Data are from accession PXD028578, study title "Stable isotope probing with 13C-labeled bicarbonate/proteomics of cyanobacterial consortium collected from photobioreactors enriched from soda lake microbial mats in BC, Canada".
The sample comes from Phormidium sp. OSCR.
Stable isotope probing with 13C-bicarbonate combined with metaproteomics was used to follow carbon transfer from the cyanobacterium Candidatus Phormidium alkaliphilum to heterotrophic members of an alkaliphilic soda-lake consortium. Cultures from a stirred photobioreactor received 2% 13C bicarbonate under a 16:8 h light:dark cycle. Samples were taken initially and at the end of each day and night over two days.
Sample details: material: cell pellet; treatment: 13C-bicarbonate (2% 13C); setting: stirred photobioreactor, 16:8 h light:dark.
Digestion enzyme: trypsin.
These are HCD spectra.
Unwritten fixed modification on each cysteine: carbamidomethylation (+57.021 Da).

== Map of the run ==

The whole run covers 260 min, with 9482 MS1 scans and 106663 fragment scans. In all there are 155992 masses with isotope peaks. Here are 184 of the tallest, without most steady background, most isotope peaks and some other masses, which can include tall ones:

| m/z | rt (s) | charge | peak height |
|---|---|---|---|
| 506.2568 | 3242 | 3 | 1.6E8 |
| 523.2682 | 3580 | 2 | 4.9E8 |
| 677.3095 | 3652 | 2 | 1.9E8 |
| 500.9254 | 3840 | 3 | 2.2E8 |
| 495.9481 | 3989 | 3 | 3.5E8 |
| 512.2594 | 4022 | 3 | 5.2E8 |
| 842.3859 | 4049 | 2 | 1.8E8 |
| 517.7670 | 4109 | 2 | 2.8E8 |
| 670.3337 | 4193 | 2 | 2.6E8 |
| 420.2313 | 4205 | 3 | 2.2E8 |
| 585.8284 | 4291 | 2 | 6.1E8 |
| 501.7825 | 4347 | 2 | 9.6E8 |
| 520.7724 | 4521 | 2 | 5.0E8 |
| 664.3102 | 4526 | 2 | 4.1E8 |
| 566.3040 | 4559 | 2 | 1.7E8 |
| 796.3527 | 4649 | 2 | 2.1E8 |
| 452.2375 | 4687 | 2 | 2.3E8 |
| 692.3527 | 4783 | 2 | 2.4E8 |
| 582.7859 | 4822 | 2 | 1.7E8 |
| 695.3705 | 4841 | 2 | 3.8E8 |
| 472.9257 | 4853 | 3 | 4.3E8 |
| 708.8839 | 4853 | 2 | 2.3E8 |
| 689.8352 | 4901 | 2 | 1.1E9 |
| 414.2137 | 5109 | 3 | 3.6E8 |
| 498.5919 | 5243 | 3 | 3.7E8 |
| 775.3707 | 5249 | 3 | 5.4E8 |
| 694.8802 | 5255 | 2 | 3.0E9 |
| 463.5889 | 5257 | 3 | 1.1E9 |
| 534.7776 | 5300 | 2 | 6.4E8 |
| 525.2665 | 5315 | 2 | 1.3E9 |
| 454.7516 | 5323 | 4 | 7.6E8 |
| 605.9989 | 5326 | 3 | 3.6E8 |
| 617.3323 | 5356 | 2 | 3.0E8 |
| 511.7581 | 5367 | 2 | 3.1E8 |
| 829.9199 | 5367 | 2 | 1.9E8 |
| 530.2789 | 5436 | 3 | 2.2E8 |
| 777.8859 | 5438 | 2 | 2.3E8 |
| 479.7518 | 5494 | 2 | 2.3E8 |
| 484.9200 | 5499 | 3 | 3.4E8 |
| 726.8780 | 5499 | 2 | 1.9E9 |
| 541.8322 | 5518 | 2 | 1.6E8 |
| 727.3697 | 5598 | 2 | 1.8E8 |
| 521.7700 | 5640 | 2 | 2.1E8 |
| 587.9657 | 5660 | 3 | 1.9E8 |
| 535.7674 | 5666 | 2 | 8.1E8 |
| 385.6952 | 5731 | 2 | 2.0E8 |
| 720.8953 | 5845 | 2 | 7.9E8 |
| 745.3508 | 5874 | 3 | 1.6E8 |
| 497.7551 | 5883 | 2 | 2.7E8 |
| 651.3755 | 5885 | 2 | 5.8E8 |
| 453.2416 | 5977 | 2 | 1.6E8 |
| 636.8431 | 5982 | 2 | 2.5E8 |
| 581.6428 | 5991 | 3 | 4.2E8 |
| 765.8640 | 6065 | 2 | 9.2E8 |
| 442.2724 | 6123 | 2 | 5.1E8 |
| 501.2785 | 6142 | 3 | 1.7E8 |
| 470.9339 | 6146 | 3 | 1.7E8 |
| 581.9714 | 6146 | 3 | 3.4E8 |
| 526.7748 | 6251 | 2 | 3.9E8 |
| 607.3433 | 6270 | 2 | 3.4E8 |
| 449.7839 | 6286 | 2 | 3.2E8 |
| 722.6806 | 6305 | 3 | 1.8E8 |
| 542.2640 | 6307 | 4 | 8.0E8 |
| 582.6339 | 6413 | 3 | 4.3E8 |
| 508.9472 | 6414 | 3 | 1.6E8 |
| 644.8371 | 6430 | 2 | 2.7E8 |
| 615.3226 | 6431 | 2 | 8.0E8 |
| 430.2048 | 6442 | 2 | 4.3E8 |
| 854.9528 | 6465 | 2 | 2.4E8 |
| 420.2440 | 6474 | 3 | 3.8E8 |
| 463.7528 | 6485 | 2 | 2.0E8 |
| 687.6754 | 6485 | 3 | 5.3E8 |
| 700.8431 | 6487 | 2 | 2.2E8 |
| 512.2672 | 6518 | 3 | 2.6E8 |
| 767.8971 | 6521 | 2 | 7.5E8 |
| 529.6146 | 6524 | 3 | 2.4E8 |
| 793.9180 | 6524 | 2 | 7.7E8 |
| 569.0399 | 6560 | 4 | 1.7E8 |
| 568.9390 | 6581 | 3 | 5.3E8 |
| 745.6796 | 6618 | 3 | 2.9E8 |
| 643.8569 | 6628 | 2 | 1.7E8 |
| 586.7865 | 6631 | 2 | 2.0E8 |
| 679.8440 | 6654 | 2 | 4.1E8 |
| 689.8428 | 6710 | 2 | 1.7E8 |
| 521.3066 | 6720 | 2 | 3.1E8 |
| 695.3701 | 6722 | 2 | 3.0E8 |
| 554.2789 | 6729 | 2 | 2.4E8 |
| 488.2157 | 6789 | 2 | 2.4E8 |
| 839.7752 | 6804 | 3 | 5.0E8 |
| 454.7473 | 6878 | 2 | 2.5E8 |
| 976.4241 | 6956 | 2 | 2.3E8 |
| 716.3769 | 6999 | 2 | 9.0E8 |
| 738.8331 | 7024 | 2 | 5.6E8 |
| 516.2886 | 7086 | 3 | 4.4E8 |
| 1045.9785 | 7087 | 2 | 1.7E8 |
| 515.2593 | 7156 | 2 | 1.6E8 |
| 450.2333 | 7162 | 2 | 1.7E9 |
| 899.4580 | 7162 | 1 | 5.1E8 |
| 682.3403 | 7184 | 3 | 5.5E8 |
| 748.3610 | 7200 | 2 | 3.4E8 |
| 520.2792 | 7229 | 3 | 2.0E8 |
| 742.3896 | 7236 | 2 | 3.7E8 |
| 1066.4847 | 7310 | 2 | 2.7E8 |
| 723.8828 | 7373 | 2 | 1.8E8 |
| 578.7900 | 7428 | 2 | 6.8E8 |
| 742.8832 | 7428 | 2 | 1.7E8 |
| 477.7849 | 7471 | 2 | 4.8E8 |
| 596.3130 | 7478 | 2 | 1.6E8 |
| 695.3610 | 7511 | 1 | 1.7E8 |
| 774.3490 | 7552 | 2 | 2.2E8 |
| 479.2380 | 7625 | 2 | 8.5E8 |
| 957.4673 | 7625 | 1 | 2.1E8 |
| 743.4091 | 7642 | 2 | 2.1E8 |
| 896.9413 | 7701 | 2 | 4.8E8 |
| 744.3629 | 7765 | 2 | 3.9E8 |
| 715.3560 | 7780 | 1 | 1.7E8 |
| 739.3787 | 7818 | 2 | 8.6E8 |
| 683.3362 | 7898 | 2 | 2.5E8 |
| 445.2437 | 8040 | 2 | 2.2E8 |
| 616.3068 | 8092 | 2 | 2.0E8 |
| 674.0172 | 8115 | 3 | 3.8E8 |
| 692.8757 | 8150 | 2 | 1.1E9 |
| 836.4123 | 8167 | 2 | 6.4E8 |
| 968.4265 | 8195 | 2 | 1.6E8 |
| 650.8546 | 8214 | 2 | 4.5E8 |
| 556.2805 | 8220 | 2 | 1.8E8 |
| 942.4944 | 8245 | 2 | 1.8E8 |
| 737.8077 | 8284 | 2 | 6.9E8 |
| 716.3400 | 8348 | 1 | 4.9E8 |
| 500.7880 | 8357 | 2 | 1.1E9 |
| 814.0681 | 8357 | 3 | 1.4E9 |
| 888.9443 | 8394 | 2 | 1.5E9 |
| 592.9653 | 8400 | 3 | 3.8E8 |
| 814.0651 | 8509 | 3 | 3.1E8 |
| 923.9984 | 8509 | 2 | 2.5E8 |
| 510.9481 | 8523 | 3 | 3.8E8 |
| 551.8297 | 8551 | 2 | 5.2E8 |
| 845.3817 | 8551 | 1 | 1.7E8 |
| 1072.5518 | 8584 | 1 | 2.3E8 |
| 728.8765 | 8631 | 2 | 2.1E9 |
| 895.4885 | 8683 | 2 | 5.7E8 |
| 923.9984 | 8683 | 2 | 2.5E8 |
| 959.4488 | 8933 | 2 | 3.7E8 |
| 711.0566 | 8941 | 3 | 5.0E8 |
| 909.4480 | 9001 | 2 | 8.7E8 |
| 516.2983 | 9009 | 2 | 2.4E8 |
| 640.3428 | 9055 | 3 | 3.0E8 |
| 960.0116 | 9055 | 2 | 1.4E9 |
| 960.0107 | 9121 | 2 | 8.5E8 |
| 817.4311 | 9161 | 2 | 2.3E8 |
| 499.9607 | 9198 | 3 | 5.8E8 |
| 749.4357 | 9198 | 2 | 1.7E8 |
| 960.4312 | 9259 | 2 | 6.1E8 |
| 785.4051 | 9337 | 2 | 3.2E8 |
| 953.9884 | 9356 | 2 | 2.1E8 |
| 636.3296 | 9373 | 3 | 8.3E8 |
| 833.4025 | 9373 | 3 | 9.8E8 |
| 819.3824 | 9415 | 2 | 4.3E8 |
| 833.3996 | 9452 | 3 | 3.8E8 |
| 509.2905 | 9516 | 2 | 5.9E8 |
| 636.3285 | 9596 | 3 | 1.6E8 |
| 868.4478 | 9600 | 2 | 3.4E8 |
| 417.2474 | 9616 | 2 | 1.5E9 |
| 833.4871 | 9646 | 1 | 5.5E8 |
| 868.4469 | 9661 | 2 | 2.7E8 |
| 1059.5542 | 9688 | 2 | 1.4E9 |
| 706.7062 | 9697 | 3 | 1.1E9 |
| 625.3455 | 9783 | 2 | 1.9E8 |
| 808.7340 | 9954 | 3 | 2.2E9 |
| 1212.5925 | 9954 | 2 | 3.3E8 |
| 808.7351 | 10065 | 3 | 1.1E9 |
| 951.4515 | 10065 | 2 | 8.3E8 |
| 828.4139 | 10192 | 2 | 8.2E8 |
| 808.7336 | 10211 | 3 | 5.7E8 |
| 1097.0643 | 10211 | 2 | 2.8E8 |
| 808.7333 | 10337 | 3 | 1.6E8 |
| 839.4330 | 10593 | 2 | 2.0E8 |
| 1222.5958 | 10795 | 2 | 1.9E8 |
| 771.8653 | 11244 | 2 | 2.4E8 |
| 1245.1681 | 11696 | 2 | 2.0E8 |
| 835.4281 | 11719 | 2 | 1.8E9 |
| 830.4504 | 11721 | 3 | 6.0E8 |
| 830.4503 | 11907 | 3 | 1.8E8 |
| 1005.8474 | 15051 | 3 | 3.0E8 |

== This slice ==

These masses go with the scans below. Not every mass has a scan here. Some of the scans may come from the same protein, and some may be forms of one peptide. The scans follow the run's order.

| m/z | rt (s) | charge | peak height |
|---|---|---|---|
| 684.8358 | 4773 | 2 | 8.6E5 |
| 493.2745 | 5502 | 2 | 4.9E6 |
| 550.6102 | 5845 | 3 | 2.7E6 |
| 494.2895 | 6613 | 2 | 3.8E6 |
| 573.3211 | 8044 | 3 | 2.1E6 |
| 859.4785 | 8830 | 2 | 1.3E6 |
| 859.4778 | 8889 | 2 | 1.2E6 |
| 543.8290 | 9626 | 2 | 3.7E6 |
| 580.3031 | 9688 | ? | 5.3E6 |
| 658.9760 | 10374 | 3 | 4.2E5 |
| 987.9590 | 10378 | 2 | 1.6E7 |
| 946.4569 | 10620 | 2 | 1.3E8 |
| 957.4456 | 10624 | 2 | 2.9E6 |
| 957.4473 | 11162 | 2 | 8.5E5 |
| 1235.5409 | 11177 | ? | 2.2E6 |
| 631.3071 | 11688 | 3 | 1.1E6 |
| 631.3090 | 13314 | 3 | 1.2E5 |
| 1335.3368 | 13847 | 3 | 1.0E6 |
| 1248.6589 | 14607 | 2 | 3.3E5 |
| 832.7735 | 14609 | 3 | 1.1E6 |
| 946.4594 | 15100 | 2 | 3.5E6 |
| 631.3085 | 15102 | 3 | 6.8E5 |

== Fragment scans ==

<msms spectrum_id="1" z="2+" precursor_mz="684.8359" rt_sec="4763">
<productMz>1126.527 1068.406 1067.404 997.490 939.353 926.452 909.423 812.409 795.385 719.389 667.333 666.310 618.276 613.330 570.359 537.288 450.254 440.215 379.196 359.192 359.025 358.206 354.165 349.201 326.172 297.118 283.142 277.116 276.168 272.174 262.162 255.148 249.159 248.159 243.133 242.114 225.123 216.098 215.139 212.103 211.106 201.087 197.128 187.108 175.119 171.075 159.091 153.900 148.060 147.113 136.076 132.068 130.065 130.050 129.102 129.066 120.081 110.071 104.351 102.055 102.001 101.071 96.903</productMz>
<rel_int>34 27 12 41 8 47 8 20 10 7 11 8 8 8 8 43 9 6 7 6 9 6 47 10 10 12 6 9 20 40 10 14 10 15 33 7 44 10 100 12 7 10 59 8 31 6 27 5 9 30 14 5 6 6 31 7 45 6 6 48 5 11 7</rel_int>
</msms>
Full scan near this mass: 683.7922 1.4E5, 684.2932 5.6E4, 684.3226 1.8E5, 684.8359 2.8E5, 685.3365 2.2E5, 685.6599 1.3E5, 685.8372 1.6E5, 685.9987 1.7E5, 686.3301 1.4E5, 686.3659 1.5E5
Peptide call: ELEANQFSTTTK (secure, 99%)
Assignments: {"101.071": "Q immonium", "102.055": "a1", "120.081": "F immonium", "129.102": "y1-18", "147.113": "y1", "201.087": "EA internal", "215.139": "a2", "225.123": "b2-18", "243.133": "b2", "248.159": "y2", "354.165": "b3-18", "450.254": "y4", "537.288": "y5", "667.333": "y6-17", "795.385": "y7-17", "812.409": "y7", "909.423": "y8-17", "926.452": "y8", "997.490": "y9", "1126.527": "y10"}

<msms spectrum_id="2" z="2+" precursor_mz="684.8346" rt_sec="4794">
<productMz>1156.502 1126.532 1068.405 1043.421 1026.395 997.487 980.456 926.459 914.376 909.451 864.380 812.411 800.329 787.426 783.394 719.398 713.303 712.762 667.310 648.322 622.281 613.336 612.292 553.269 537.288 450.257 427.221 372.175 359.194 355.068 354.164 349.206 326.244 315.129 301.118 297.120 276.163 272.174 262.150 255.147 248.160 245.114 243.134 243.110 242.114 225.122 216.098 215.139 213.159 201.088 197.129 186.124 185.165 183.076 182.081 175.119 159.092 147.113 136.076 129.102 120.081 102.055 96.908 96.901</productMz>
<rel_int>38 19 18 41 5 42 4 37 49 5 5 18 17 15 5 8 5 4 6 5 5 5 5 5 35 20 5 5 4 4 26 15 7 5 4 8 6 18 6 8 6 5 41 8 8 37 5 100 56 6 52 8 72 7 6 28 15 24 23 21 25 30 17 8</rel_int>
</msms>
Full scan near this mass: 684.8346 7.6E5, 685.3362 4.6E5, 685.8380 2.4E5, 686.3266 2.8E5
Same precursor as scan 1. The peaks in common include that scan's y1, y2, y4, y5, y7, y8, y9 and y10.
Peptide call: ELEANQFSTTTK (secure, 99%)
Assignments: {"102.055": "a1", "120.081": "F immonium", "129.102": "y1-18", "147.113": "y1", "183.076": "EA-18 internal", "201.088": "EA internal", "215.139": "a2", "225.122": "b2-18", "243.110": "NQ internal", "243.134": "b2", "248.160": "y2", "297.120": "EAN-18 internal", "315.129": "EAN internal", "349.206": "y3", "354.164": "b3-18", "372.175": "b3", "450.257": "y4", "537.288": "y5", "667.310": "b6-18", "812.411": "y7", "926.459": "y8", "980.456": "y9-17", "997.487": "y9", "1126.532": "y10"}

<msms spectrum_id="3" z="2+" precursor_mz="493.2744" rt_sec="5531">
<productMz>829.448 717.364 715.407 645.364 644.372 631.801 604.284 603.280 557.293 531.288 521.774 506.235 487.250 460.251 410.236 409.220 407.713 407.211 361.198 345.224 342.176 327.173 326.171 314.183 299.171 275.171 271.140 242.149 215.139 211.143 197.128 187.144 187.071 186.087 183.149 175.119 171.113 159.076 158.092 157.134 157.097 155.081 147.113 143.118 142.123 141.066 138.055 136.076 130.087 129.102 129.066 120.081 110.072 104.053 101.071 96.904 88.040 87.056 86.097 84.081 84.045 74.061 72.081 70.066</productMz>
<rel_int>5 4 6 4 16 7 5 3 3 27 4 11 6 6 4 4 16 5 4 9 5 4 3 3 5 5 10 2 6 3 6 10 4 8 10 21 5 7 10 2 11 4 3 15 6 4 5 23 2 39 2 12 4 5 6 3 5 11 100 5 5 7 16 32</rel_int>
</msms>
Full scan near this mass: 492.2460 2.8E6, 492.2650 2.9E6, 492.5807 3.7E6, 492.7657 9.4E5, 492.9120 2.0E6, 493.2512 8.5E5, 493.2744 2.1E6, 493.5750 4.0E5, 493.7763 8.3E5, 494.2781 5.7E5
Peptide call: GVNALADAVR (secure, 99%)
Assignments: {"72.081": "V immonium", "86.097": "L/I immonium", "87.056": "N immonium", "88.040": "D immonium", "129.102": "a2", "143.118": "AV-28 internal", "157.097": "b2", "158.092": "y1-17", "159.076": "AD-28 internal", "171.113": "AV internal", "175.119": "y1", "186.087": "NA internal", "187.071": "AD internal", "271.140": "b3", "299.171": "NAL internal", "314.183": "a4", "342.176": "b4", "345.224": "y3", "460.251": "y4", "531.288": "y5", "644.372": "y6", "715.407": "y7", "829.448": "y8"}

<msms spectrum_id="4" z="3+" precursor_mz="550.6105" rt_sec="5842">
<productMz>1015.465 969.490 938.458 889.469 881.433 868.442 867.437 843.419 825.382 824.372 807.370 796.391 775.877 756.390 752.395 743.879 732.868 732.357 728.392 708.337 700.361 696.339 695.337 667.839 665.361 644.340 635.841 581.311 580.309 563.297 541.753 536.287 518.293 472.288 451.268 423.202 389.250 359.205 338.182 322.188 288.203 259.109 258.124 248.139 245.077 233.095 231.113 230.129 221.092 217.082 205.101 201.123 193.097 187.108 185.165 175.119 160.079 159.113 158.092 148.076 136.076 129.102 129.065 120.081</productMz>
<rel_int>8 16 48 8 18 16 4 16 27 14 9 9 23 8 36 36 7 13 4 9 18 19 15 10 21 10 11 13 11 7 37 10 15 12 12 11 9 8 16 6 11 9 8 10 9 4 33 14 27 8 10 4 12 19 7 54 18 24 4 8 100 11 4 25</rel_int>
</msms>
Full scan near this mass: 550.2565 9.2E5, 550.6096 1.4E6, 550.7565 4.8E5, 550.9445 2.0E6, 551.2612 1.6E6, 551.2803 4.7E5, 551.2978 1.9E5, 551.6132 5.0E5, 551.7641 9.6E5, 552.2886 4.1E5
Peptide call: VSEIRLEN[Deamidated]GEISM[Oxidation]R (favoured, 65%)
Assignments: {"158.092": "y1-17", "159.113": "a2", "175.119": "y1", "187.108": "b2", "205.101": "y3^2+", "635.841": "y11-64^2+", "644.340": "y6-64", "667.839": "y11^2+", "700.361": "y12-64^2+", "708.337": "y6", "732.357": "y12^2+", "743.879": "y13-64^2+", "775.877": "y13^2+"}

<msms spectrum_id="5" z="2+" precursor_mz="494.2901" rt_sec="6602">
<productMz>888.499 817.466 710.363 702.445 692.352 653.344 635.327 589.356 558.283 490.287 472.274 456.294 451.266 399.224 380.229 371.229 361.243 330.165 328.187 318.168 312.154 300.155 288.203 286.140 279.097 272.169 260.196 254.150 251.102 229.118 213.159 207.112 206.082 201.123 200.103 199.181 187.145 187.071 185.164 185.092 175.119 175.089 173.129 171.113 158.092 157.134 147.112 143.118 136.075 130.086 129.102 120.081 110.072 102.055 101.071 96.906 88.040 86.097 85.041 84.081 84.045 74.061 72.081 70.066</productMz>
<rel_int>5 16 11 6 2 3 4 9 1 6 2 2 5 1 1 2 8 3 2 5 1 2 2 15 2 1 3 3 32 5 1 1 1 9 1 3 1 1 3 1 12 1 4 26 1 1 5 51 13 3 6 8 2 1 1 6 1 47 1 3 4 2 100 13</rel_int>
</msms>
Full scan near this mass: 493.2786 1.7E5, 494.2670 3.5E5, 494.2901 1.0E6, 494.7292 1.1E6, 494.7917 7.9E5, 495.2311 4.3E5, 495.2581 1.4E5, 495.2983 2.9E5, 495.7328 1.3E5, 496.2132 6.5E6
Peptide call: VADLVETLK (secure, 99%)
Assignments: {"72.081": "V immonium", "74.061": "T immonium", "84.045": "E-18 immonium", "84.081": "K-17 immonium", "86.097": "L/I immonium", "88.040": "D immonium", "102.055": "E immonium", "129.102": "y1-18", "130.086": "y1-17", "143.118": "a2", "147.112": "y1", "171.113": "b2", "185.164": "LV-28 internal", "187.071": "AD internal", "201.123": "DL-28 internal", "213.159": "LV internal", "229.118": "DL internal", "260.196": "y2", "286.140": "b3", "300.155": "ADL internal", "312.154": "VET-18 internal", "328.187": "DLV internal", "330.165": "VET internal", "361.243": "y3", "371.229": "a4", "399.224": "b4", "472.274": "y4-18", "490.287": "y4", "589.356": "y5", "702.445": "y6", "817.466": "y7", "888.499": "y8"}

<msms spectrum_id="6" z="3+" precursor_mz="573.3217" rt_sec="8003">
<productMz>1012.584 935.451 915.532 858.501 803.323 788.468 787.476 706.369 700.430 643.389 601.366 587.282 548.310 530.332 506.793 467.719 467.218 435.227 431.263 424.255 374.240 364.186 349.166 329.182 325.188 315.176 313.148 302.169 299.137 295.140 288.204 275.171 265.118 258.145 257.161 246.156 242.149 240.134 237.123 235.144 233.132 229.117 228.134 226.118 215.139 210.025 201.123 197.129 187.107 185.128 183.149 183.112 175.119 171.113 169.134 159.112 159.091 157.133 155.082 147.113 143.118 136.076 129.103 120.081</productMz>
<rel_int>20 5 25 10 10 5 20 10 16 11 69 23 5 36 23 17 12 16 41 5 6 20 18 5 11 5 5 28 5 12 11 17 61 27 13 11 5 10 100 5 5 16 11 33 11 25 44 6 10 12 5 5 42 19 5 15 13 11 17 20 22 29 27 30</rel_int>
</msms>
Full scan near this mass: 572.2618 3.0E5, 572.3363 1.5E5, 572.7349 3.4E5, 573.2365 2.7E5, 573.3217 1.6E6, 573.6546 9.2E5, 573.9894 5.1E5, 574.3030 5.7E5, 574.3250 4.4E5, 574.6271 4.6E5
Peptide call: TYVALGTPGASVAVGVQK (secure, 99%)
Assignments: {"129.103": "y1-18", "136.076": "Y immonium", "143.118": "VA-28 internal", "147.113": "y1", "155.082": "PG internal", "157.133": "AL-28 internal", "159.112": "SV-28 internal", "171.113": "VA internal", "185.128": "AL internal", "187.107": "SV internal", "226.118": "PGA internal", "228.134": "VQ internal", "237.123": "a2", "242.149": "ALG internal", "257.161": "y2-18", "258.145": "y2-17", "265.118": "b2", "275.171": "y2", "313.148": "GTPG internal", "329.182": "ASVA internal", "364.186": "b3", "374.240": "y3", "431.263": "y4", "435.227": "b4", "506.793": "y11^2+", "530.332": "y5", "548.310": "b5", "601.366": "y6", "700.430": "y7", "706.369": "b7", "787.476": "y8", "858.501": "y9", "915.532": "y10", "1012.584": "y11"}

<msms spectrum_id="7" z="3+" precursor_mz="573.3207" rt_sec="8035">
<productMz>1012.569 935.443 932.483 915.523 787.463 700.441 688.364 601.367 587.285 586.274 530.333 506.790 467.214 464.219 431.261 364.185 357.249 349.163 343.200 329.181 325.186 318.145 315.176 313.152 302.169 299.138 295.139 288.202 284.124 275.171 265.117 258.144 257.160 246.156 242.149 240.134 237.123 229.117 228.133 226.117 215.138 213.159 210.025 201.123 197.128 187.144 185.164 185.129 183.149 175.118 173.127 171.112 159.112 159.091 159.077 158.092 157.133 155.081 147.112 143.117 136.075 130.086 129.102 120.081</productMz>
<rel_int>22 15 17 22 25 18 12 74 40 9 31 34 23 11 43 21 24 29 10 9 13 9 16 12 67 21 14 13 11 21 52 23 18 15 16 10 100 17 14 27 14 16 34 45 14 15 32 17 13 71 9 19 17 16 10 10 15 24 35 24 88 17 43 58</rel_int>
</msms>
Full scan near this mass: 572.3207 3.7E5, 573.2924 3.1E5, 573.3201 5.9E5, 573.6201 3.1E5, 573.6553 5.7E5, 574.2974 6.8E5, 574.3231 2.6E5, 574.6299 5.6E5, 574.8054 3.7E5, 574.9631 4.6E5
The same precursor as scan 6. The peaks in common include scan 6's y4, y5, y6, y7, y8, y10, y11 and y11^2+.
Peptide call: TYVALGTPGASVAVGVQK (secure, 99%)
Assignments: {"129.102": "y1-18", "130.086": "y1-17", "136.075": "Y immonium", "143.117": "VA-28 internal", "147.112": "y1", "155.081": "PG internal", "157.133": "AL-28 internal", "159.077": "GT internal", "171.112": "VA internal", "185.129": "AL internal", "226.117": "PGA internal", "228.133": "VQ internal", "237.123": "a2", "242.149": "ALG internal", "257.160": "y2-18", "258.144": "y2-17", "265.117": "b2", "275.171": "y2", "313.152": "GTPG internal", "329.181": "ASVA internal", "364.185": "b3", "431.261": "y4", "506.790": "y11^2+", "530.333": "y5", "601.367": "y6", "688.364": "b7-18", "700.441": "y7", "787.463": "y8", "915.523": "y10", "1012.569": "y11"}

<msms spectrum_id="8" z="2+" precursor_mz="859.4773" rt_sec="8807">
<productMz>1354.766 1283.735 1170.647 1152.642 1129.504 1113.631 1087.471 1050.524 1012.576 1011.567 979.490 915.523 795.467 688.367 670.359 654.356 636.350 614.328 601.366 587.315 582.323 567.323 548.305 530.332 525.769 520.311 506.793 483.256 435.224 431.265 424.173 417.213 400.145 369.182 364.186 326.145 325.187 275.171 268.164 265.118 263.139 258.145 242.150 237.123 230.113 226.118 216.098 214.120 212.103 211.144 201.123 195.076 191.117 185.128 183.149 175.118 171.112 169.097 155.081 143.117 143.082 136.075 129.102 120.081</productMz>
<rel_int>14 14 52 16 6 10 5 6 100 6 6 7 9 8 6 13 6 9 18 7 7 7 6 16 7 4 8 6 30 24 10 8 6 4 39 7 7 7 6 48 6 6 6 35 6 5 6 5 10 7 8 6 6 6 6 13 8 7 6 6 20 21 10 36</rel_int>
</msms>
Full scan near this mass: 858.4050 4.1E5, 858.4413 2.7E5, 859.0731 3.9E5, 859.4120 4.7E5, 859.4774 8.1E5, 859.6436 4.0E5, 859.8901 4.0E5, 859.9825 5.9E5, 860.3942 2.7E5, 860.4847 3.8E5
The same neutral mass as scan 7, in a different charge state, but 13 min later. Recurring here: scan 7's b3, y2, y4, y5, y6, y10, y11 and y11^2+.
Peptide call: TYVALGTPGASVAVGVQK (secure, 99%)
Assignments: {"129.102": "y1-18", "136.075": "Y immonium", "143.117": "VA-28 internal", "155.081": "PG internal", "171.112": "VA internal", "185.128": "AL internal", "216.098": "GAS internal", "226.118": "PGA internal", "237.123": "a2", "242.150": "ALG internal", "258.145": "y2-17", "263.139": "YV internal", "265.118": "b2", "275.171": "y2", "364.186": "b3", "417.213": "b4-18", "431.265": "y4", "435.224": "b4", "483.256": "PGASVA internal", "506.793": "y11^2+", "520.311": "a5", "530.332": "y5", "548.305": "b5", "587.315": "b6-18", "601.366": "y6", "688.367": "b7-18", "915.523": "y10", "1012.576": "y11", "1113.631": "y12", "1152.642": "y13-18", "1170.647": "y13", "1283.735": "y14", "1354.766": "y15"}

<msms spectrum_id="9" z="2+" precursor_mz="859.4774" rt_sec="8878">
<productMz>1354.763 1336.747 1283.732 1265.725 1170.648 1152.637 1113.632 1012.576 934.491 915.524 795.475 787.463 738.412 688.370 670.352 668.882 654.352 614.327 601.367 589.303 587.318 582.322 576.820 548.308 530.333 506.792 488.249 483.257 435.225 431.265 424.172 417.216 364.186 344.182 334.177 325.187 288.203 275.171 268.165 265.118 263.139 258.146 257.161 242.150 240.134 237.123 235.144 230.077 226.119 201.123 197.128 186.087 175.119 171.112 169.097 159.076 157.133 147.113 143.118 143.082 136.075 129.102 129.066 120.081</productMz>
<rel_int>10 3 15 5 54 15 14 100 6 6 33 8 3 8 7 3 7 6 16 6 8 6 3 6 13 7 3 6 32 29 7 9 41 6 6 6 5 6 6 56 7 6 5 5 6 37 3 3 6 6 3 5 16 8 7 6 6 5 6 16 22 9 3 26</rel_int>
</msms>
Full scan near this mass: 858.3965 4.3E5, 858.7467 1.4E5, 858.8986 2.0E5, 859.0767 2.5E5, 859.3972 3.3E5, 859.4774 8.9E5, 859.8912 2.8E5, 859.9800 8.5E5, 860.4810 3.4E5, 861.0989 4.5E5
Same neutral mass as scan 7, in a different charge state, but 14 min later. Shared peaks include that scan's y2, y4, y5, y6, y8, y10, y11 and y11^2+.
Peptide call: TYVALGTPGASVAVGVQK (secure, 99%)
Assignments: {"129.066": "GA internal", "129.102": "y1-18", "136.075": "Y immonium", "143.118": "VA-28 internal", "147.113": "y1", "159.076": "GT internal", "171.112": "VA internal", "226.119": "PGA internal", "235.144": "YV-28 internal", "237.123": "a2", "242.150": "ALG internal", "257.161": "y2-18", "258.146": "y2-17", "263.139": "YV internal", "265.118": "b2", "275.171": "y2", "334.177": "YVA internal", "364.186": "b3", "417.216": "b4-18", "431.265": "y4", "435.225": "b4", "483.257": "PGASVA internal", "506.792": "y11^2+", "530.333": "y5", "548.308": "b5", "576.820": "y13-18^2+", "587.318": "b6-18", "601.367": "y6", "668.882": "y15-18^2+", "688.370": "b7-18", "787.463": "y8", "915.524": "y10", "1012.576": "y11", "1113.632": "y12", "1152.637": "y13-18", "1170.648": "y13", "1265.725": "y14-18", "1283.732": "y14", "1336.747": "y15-18", "1354.763": "y15"}

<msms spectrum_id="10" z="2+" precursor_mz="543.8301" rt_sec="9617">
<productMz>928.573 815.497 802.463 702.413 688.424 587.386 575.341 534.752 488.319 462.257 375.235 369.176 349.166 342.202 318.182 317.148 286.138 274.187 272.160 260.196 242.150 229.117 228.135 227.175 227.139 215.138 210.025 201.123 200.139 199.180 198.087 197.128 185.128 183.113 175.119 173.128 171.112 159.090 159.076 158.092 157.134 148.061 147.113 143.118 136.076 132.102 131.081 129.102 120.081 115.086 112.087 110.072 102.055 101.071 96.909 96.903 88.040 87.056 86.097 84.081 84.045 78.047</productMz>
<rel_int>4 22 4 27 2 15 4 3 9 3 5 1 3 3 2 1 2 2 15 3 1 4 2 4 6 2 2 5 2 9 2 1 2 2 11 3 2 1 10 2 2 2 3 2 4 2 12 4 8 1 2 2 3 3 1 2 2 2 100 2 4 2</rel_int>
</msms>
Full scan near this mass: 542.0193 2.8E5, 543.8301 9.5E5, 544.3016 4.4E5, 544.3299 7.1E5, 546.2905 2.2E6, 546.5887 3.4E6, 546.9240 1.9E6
Peptide call: SAILDVLTVR (secure, 99%)
Assignments: {"86.097": "L/I immonium", "88.040": "D immonium", "112.087": "R-17 immonium", "131.081": "a2", "157.134": "AI-28 internal", "158.092": "y1-17", "159.076": "b2", "173.128": "TV-28 internal", "175.119": "y1", "183.113": "TV-18 internal", "185.128": "AI internal", "197.128": "LT-18 internal", "199.180": "IL-28 internal", "201.123": "TV internal", "215.138": "LT internal", "227.175": "IL internal", "229.117": "LD internal", "272.160": "b3", "274.187": "y2", "342.202": "ILD internal", "375.235": "y3", "488.319": "y4", "587.386": "y5", "702.413": "y6", "815.497": "y7", "928.573": "y8"}
Probably mixed in: DGINILSDLK [z=2] - y1 147.113, y2 260.196, b3 286.138, y4 462.257, y5 575.341, y6 688.424, y7 802.463

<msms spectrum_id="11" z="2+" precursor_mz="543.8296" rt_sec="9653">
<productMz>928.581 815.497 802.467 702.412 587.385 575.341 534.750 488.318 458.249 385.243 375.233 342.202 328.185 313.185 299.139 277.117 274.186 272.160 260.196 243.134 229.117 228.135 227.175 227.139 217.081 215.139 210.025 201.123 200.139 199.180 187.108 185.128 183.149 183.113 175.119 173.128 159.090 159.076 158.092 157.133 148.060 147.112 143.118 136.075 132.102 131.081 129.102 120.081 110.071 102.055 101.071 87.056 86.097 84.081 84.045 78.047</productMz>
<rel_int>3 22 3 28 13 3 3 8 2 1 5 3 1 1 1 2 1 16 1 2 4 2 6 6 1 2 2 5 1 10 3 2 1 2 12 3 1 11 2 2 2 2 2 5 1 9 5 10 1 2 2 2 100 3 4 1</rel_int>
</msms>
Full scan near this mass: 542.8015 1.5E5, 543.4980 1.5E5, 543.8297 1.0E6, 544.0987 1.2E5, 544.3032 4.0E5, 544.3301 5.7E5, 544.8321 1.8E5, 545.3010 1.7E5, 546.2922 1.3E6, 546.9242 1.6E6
Same precursor as scan 10. Recurring here: scan 10's y1, y2, y3, y4, y5, y6, y7 and y8.
Peptide call: SAILDVLTVR (secure, 99%)
Assignments: {"86.097": "L/I immonium", "131.081": "a2", "157.133": "AI-28 internal", "158.092": "y1-17", "159.076": "b2", "173.128": "TV-28 internal", "175.119": "y1", "183.113": "TV-18 internal", "185.128": "AI internal", "199.180": "IL-28 internal", "201.123": "TV internal", "215.139": "LT internal", "227.175": "IL internal", "229.117": "LD internal", "272.160": "b3", "274.186": "y2", "328.185": "LDV internal", "342.202": "ILD internal", "375.233": "y3", "385.243": "b4", "488.318": "y4", "587.385": "y5", "702.412": "y6", "815.497": "y7", "928.581": "y8"}

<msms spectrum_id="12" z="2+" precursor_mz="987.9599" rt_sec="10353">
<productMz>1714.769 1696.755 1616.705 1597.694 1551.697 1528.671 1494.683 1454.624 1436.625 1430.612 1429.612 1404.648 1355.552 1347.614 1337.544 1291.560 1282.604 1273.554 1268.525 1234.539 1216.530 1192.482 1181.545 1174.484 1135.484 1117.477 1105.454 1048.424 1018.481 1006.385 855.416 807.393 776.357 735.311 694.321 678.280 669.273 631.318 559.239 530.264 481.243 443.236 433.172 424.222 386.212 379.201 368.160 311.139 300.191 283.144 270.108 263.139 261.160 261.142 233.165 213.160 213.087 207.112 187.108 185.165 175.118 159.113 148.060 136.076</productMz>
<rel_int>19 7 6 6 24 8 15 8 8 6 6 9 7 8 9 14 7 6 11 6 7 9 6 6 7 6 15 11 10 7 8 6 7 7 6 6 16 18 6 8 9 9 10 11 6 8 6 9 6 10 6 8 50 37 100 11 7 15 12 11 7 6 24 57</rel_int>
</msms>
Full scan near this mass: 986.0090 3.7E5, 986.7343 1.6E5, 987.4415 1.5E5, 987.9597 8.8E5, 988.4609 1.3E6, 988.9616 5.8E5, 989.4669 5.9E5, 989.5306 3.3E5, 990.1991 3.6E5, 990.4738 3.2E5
Peptide call: LFYGPDTYYGHDVSVLE (secure, 99%)
Assignments: {"136.076": "Y immonium", "148.060": "y1", "159.113": "VS-28 internal", "185.165": "VL-28 internal", "187.108": "VS internal", "213.087": "PD internal", "213.160": "VL internal", "233.165": "a2", "261.142": "y2", "261.160": "b2", "270.108": "GPD internal", "283.144": "FY-28 internal", "300.191": "SVL internal", "311.139": "FY internal", "368.160": "FYG internal", "424.222": "b3", "433.172": "YGPD internal", "481.243": "b4", "776.357": "y14^2+", "855.416": "y8", "1018.481": "y9", "1181.545": "y10", "1282.604": "y11", "1429.612": "b12", "1430.612": "b12 M+1", "1494.683": "y13", "1528.671": "b13", "1551.697": "y14", "1597.694": "b14-18", "1696.755": "b15-18", "1714.769": "b15"}

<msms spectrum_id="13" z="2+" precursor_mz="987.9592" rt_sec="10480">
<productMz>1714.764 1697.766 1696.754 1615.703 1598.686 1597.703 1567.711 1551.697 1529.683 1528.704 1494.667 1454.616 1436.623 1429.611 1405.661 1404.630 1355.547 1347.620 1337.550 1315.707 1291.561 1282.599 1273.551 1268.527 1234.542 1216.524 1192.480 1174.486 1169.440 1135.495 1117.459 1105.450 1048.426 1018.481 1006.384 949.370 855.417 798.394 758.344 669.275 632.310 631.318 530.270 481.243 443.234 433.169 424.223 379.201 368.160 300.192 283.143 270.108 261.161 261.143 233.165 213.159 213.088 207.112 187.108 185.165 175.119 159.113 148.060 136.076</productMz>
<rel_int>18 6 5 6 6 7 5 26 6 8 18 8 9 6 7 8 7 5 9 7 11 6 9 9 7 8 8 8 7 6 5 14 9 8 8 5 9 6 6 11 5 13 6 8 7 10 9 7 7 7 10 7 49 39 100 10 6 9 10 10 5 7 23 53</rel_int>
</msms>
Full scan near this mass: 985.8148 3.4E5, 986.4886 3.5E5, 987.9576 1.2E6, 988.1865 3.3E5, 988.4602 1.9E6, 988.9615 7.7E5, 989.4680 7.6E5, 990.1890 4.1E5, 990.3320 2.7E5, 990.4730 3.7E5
Same precursor as scan 12, but 2 min later. Recurring here: scan 12's b15, y1, y2, y8, y9, y11, y13 and y14.
Peptide call: LFYGPDTYYGHDVSVLE (secure, 99%)
Assignments: {"136.076": "Y immonium", "148.060": "y1", "159.113": "VS-28 internal", "185.165": "VL-28 internal", "187.108": "VS internal", "213.088": "PD internal", "213.159": "VL internal", "233.165": "a2", "261.143": "y2", "261.161": "b2", "270.108": "GPD internal", "300.192": "SVL internal", "368.160": "FYG internal", "424.223": "b3", "433.169": "YGPD internal", "481.243": "b4", "798.394": "y7", "855.417": "y8", "1018.481": "y9", "1282.599": "y11", "1429.611": "b12", "1494.667": "y13", "1551.697": "y14", "1597.703": "b14-18", "1615.703": "b14", "1696.754": "b15-18", "1697.766": "b15-18 M+1", "1714.764": "b15"}

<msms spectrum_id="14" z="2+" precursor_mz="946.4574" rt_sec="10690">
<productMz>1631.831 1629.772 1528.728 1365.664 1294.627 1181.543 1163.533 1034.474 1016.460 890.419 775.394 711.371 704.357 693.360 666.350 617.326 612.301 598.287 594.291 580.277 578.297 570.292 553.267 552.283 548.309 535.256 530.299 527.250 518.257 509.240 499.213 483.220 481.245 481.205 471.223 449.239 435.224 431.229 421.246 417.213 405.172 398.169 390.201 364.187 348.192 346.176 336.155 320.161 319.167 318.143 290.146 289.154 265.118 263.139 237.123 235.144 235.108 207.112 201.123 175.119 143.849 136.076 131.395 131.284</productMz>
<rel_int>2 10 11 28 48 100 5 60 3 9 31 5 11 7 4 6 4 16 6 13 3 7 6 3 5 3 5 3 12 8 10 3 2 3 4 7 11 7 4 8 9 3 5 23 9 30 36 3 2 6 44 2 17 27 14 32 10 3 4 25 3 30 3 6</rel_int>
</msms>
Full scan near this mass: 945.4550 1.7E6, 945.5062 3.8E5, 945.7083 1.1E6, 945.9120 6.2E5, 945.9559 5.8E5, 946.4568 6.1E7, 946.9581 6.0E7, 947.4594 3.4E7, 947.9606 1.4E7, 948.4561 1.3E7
Peptide call: YVTYAIFSGDASVLDDR (secure, 99%)
Assignments: {"136.076": "Y immonium", "175.119": "y1", "201.123": "VT internal", "207.112": "YA-28 internal", "235.108": "YA internal", "235.144": "a2", "237.123": "TY-28 internal", "263.139": "b2", "265.118": "TY internal", "290.146": "y2", "318.143": "TYA-18 internal", "336.155": "TYA internal", "346.176": "b3-18", "348.192": "YAI internal", "364.187": "b3", "405.172": "y3", "435.224": "VTYA internal", "449.239": "TYAI internal", "509.240": "b4-18", "518.257": "y4", "527.250": "b4", "570.292": "a5", "580.277": "b5-18", "598.287": "b5", "617.326": "y5", "693.360": "b6-18", "704.357": "y6", "711.371": "b6", "775.394": "y7", "890.419": "y8", "1016.460": "y10-18", "1034.474": "y10", "1163.533": "y11-18", "1181.543": "y11", "1294.627": "y12", "1365.664": "y13", "1528.728": "y14", "1629.772": "y15"}

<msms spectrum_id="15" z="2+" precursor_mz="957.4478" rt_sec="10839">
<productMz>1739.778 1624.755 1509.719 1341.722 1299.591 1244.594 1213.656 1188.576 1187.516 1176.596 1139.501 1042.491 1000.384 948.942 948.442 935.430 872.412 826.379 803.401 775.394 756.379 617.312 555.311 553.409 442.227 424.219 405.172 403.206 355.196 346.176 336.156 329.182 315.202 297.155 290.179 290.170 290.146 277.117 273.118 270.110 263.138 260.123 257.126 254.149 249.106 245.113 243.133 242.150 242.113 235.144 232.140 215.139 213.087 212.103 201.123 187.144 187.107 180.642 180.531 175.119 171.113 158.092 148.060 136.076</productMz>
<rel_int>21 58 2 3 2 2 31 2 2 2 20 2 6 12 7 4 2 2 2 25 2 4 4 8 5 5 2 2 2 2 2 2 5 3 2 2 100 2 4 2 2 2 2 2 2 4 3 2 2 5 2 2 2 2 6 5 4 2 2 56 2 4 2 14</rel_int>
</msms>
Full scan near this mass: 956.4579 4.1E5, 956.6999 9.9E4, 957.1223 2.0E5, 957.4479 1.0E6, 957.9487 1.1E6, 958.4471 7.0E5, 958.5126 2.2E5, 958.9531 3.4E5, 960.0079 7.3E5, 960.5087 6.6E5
Peptide call: none found

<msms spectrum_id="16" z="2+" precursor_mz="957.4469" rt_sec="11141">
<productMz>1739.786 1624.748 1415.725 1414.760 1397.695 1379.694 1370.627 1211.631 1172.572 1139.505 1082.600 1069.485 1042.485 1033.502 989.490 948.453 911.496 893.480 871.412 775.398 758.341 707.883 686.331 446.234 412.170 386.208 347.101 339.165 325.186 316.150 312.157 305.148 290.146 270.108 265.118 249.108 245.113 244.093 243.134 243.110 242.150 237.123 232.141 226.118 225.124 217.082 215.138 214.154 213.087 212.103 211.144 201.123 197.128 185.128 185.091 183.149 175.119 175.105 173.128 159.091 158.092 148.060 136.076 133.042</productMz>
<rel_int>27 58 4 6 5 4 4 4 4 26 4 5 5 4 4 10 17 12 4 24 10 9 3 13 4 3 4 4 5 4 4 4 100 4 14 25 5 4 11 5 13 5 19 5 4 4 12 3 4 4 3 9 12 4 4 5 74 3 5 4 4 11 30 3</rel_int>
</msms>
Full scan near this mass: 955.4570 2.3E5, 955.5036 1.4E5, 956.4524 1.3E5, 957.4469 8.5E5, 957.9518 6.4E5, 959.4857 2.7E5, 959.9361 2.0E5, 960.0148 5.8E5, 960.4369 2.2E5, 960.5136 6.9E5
Peptide call: unknown

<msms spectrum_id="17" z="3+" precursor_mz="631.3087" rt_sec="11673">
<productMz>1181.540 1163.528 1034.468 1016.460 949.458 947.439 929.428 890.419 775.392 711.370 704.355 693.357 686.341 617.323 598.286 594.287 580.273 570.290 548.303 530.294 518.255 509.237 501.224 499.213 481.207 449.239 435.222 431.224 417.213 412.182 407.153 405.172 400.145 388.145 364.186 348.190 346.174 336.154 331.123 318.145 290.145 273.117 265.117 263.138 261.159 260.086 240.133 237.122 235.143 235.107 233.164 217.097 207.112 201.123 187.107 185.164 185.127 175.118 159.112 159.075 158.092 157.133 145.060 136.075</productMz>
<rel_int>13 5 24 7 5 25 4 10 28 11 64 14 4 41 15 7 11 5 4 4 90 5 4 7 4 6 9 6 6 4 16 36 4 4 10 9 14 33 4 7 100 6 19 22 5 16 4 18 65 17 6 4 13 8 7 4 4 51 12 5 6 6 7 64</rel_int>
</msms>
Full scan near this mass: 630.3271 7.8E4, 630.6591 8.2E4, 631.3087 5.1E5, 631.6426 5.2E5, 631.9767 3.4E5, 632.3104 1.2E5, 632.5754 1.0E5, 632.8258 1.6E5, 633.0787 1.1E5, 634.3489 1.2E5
The same neutral mass as scan 14, in a different charge state, but 16 min later. The peaks in common include scan 14's y3, y4, y5, y6, y7, y8, y10 and y11.
Peptide call: YVTYAIFSGDASVLDDR (secure, 99%)
Assignments: {"136.075": "Y immonium", "145.060": "SG internal", "157.133": "AI-28 internal", "158.092": "y1-17", "159.075": "AS internal", "159.112": "SV-28 internal", "175.118": "y1", "185.127": "AI internal", "187.107": "SV internal", "201.123": "VT internal", "207.112": "YA-28 internal", "233.164": "IF-28 internal", "235.107": "YA internal", "235.143": "a2", "237.122": "TY-28 internal", "260.086": "SGD internal", "261.159": "IF internal", "263.138": "b2", "265.117": "TY internal", "273.117": "y2-17", "290.145": "y2", "318.145": "TYA-18 internal", "331.123": "SGDA internal", "336.154": "TYA internal", "346.174": "b3-18", "348.190": "YAI internal", "364.186": "b3", "388.145": "y3-17", "405.172": "y3", "407.153": "FSGD internal", "435.222": "VTYA internal", "449.239": "TYAI internal", "501.224": "y4-17", "509.237": "b4-18", "518.255": "y4", "570.290": "a5", "580.273": "b5-18", "598.286": "b5", "617.323": "y5", "686.341": "y6-18", "693.357": "b6-18", "704.355": "y6", "711.370": "b6", "775.392": "y7", "890.419": "y8", "929.428": "y9-18", "947.439": "y9", "1016.460": "y10-18", "1034.468": "y10", "1163.528": "y11-18", "1181.540": "y11"}

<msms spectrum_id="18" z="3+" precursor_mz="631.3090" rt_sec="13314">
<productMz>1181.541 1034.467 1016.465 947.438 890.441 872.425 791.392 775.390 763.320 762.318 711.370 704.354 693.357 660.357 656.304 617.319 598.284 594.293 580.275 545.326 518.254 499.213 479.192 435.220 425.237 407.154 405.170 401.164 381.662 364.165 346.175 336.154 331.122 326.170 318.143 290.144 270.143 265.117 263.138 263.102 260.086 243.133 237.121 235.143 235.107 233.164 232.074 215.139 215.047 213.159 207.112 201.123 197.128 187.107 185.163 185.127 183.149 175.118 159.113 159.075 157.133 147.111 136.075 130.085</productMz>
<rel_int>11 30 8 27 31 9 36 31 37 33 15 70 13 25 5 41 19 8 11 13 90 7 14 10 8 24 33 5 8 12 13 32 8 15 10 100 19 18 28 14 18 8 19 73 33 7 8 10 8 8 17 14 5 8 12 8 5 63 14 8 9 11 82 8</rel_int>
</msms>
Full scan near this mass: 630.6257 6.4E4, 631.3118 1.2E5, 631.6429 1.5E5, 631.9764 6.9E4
Same precursor as scan 17, but 27 min later. The peaks in common include scan 17's y3, y4, y5, y6, y7, y9, y10 and y11.
Peptide call: YVTYAIFSGDASVLDDR (secure, 99%)
Assignments: {"136.075": "Y immonium", "157.133": "AI-28 internal", "159.075": "AS internal", "159.113": "SV-28 internal", "175.118": "y1", "185.127": "AI internal", "185.163": "VL-28 internal", "187.107": "SV internal", "201.123": "VT internal", "207.112": "YA-28 internal", "213.159": "VL internal", "235.107": "YA internal", "235.143": "a2", "237.121": "TY-28 internal", "260.086": "SGD internal", "263.138": "b2", "265.117": "TY internal", "290.144": "y2", "318.143": "TYA-18 internal", "331.122": "SGDA internal", "336.154": "TYA internal", "346.175": "b3-18", "405.170": "y3", "407.154": "FSGD internal", "435.220": "VTYA internal", "518.254": "y4", "580.275": "b5-18", "598.284": "b5", "617.319": "y5", "693.357": "b6-18", "704.354": "y6", "711.370": "b6", "775.390": "y7", "947.438": "y9", "1016.465": "y10-18", "1034.467": "y10", "1181.541": "y11"}

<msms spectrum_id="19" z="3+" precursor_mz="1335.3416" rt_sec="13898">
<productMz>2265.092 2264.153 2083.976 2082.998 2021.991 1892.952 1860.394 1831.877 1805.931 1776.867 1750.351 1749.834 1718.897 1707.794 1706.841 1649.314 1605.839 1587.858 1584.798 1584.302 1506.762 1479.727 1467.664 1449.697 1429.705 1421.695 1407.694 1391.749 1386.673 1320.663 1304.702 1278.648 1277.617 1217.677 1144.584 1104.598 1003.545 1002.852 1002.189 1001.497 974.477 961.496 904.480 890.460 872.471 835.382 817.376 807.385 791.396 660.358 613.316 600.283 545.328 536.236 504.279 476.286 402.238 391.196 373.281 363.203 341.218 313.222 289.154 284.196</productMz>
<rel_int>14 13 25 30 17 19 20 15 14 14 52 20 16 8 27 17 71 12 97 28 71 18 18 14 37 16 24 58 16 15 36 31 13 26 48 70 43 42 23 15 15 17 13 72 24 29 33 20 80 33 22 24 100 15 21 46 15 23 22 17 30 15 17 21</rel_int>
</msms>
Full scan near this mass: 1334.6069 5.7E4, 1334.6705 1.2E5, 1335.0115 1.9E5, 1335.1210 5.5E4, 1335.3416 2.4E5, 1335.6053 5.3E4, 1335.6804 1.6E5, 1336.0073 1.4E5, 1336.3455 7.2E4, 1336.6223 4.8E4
Peptide call: none found

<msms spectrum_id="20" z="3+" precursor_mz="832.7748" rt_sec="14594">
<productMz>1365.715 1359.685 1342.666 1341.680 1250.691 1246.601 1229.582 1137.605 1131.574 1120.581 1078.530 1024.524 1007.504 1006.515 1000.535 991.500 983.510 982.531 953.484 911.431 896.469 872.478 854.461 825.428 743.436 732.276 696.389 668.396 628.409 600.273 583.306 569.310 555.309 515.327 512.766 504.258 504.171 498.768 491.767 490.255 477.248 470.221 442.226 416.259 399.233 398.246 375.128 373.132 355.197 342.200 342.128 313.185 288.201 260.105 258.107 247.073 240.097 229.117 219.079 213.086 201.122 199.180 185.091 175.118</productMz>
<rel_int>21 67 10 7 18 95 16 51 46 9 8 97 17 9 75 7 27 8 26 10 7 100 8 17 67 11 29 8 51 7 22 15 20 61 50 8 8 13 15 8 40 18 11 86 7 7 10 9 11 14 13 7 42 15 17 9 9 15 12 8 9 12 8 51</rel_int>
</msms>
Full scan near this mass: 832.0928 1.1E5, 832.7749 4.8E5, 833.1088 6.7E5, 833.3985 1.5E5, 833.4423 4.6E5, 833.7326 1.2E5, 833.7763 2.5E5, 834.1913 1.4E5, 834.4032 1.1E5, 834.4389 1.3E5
Peptide call: DPEKILEQAIIDMQEDLVQLR (secure, 99%)
Assignments: {"175.118": "y1", "185.091": "a2", "201.122": "ID-28 internal", "213.086": "b2", "219.079": "DM-28 internal", "229.117": "ID internal", "240.097": "EQ-18 internal", "247.073": "DM internal", "258.107": "EQ internal", "260.105": "MQ internal", "288.201": "y2", "313.185": "QAI internal", "342.128": "b3", "342.200": "IID internal", "355.197": "PEK internal", "373.132": "QED internal", "375.128": "DMQ internal", "398.246": "y3-18", "399.233": "y3-17", "416.259": "y3", "442.226": "a4", "470.221": "b4", "477.248": "b8^2+", "491.767": "y8-18^2+", "504.171": "DMQE internal", "512.766": "b9^2+", "515.327": "y4", "555.309": "a5", "569.310": "b10^2+", "583.306": "b5", "628.409": "y5", "668.396": "a6", "696.389": "b6", "743.436": "y6", "825.428": "b7", "854.461": "y7-18", "872.478": "y7", "953.484": "b8", "982.531": "y8-18", "983.510": "y8-17", "1000.535": "y8", "1006.515": "b9-18", "1007.504": "b9-17", "1024.524": "b9", "1120.581": "b10-17", "1131.574": "y9", "1137.605": "b10", "1229.582": "y10-17", "1246.601": "y10", "1250.691": "b11", "1341.680": "y11-18", "1342.666": "y11-17", "1359.685": "y11", "1365.715": "b12"}

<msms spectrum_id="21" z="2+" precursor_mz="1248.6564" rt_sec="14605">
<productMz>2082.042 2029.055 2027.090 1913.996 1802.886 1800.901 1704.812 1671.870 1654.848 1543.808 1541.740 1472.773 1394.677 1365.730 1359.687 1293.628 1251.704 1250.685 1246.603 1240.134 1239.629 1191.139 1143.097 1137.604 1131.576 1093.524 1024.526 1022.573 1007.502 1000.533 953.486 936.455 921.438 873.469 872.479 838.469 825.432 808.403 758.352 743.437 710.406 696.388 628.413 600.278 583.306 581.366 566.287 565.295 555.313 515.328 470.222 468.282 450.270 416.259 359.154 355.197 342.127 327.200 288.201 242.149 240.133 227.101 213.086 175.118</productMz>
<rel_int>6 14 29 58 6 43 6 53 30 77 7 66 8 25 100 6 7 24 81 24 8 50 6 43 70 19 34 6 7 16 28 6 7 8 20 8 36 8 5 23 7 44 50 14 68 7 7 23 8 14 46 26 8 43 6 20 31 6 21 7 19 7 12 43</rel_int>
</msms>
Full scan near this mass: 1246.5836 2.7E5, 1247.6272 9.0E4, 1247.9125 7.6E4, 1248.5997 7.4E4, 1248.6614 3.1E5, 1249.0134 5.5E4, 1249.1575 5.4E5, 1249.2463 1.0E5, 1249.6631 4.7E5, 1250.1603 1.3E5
The same neutral mass as scan 20, in a different charge state and at about the same time. Recurring here: scan 20's y4, y5, y6, y7, y8, y9, y10 and y11.
Peptide call: DPEKILEQAIIDMQEDLVQLR (secure, 99%)
Assignments: {"175.118": "y1", "213.086": "b2", "227.101": "PE internal", "242.149": "QL internal", "288.201": "y2", "342.127": "b3", "355.197": "PEK internal", "416.259": "y3", "468.282": "PEKI internal", "470.222": "b4", "515.328": "y4", "555.313": "a5", "565.295": "b5-18", "581.366": "PEKIL internal", "583.306": "b5", "628.413": "y5", "696.388": "b6", "710.406": "PEKILE internal", "743.437": "y6", "808.403": "b7-17", "825.432": "b7", "872.479": "y7", "936.455": "b8-17", "953.486": "b8", "1000.533": "y8", "1007.502": "b9-17", "1024.526": "b9", "1131.576": "y9", "1137.604": "b10", "1191.139": "y20^2+", "1240.134": "p-17^2+", "1246.603": "y10", "1250.685": "b11", "1359.687": "y11", "1365.730": "b12", "1472.773": "y12", "1543.808": "y13", "1654.848": "y14-17", "1671.870": "y14", "1800.901": "y15", "1913.996": "y16", "2027.090": "y17"}

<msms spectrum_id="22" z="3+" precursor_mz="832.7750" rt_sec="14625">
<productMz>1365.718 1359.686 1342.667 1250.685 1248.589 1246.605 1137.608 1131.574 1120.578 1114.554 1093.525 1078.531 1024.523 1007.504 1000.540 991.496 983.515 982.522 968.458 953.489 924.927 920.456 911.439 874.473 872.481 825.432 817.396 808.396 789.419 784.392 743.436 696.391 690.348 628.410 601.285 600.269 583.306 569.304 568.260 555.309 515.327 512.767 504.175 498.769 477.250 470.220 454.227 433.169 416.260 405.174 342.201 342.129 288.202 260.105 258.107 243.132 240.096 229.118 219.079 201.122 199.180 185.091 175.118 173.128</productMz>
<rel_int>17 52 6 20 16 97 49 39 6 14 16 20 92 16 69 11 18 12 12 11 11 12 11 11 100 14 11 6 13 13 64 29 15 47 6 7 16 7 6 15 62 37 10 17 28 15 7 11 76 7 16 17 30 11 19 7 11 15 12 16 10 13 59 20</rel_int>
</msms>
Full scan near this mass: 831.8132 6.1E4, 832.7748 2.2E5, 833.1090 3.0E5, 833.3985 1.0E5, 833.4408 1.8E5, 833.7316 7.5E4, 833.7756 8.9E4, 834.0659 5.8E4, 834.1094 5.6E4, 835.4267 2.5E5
The same precursor as scan 20. Shared peaks include that scan's y4, y5, y6, y7, y8, y9, y10 and y11.
Peptide call: DPEKILEQAIIDMQEDLVQLR (secure, 99%)
Assignments: {"175.118": "y1", "185.091": "a2", "201.122": "ID-28 internal", "229.118": "ID internal", "240.096": "EQ-18 internal", "243.132": "LE internal", "258.107": "EQ internal", "260.105": "MQ internal", "288.202": "y2", "342.129": "b3", "342.201": "IID internal", "416.260": "y3", "470.220": "b4", "477.250": "b8^2+", "504.175": "DMQE internal", "512.767": "b9^2+", "515.327": "y4", "555.309": "a5", "569.304": "b10^2+", "583.306": "b5", "628.410": "y5", "696.391": "b6", "743.436": "y6", "808.396": "b7-17", "825.432": "b7", "872.481": "y7", "953.489": "b8", "982.522": "y8-18", "983.515": "y8-17", "991.496": "b17^2+", "1000.540": "y8", "1007.504": "b9-17", "1024.523": "b9", "1114.554": "y9-17", "1120.578": "b10-17", "1131.574": "y9", "1137.608": "b10", "1246.605": "y10", "1250.685": "b11", "1342.667": "y11-17", "1359.686": "y11", "1365.718": "b12"}

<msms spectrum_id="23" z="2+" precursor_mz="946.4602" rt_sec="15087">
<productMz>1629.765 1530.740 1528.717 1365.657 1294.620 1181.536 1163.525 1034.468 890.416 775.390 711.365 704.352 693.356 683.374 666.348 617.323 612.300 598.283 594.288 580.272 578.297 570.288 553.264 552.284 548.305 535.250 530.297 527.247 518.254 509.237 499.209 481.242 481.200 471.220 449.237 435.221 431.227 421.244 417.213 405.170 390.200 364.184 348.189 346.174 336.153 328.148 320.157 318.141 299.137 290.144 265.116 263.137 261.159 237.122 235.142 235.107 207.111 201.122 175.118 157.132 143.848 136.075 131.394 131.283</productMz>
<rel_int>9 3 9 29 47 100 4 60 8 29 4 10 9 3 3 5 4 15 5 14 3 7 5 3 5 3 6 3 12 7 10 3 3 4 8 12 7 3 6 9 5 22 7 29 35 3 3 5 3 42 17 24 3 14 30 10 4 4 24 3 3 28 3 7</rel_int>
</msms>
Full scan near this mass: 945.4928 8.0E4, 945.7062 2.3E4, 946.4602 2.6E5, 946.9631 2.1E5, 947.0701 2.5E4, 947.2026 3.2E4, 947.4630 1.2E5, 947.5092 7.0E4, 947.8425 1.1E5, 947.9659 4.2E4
The same neutral mass as scan 18, in a different charge state, but 30 min later. Recurring here: that scan's y2, y3, y4, y5, y6, y7, y10 and y11.
Peptide call: YVTYAIFSGDASVLDDR (secure, 99%)
Assignments: {"136.075": "Y immonium", "175.118": "y1", "201.122": "VT internal", "207.111": "YA-28 internal", "235.107": "YA internal", "235.142": "a2", "237.122": "TY-28 internal", "261.159": "IF internal", "263.137": "b2", "265.116": "TY internal", "290.144": "y2", "318.141": "TYA-18 internal", "336.153": "TYA internal", "346.174": "b3-18", "348.189": "YAI internal", "364.184": "b3", "405.170": "y3", "435.221": "VTYA internal", "449.237": "TYAI internal", "509.237": "b4-18", "518.254": "y4", "527.247": "b4", "570.288": "a5", "580.272": "b5-18", "598.283": "b5", "617.323": "y5", "683.374": "a6", "693.356": "b6-18", "704.352": "y6", "711.365": "b6", "775.390": "y7", "890.416": "y8", "1034.468": "y10", "1163.525": "y11-18", "1181.536": "y11", "1294.620": "y12", "1365.657": "y13", "1528.717": "y14", "1629.765": "y15"}

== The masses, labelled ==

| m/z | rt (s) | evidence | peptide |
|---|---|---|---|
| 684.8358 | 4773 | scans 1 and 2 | ELEANQFSTTTK |
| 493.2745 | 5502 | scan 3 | GVNALADAVR |
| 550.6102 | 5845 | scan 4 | VSEIRLEN[Deamidated]GEISM[Oxidation]R (uncertain) |
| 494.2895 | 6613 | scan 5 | VADLVETLK |
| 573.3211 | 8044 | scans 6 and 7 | TYVALGTPGASVAVGVQK |
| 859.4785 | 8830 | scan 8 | TYVALGTPGASVAVGVQK |
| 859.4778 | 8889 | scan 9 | TYVALGTPGASVAVGVQK |
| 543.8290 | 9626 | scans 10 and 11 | SAILDVLTVR |
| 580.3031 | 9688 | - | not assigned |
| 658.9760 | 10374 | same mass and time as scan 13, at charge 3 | LFYGPDTYYGHDVSVLE |
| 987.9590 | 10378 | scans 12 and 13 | LFYGPDTYYGHDVSVLE |
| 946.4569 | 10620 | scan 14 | YVTYAIFSGDASVLDDR |
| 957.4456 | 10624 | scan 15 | not assigned |
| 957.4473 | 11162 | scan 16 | not assigned |
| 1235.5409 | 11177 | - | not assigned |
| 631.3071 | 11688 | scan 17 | YVTYAIFSGDASVLDDR |
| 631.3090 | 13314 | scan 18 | YVTYAIFSGDASVLDDR |
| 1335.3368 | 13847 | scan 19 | not assigned |
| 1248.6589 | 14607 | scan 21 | DPEKILEQAIIDMQEDLVQLR |
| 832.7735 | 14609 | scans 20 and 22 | DPEKILEQAIIDMQEDLVQLR |
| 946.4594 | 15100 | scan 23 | YVTYAIFSGDASVLDDR |
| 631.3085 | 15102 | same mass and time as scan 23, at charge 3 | YVTYAIFSGDASVLDDR |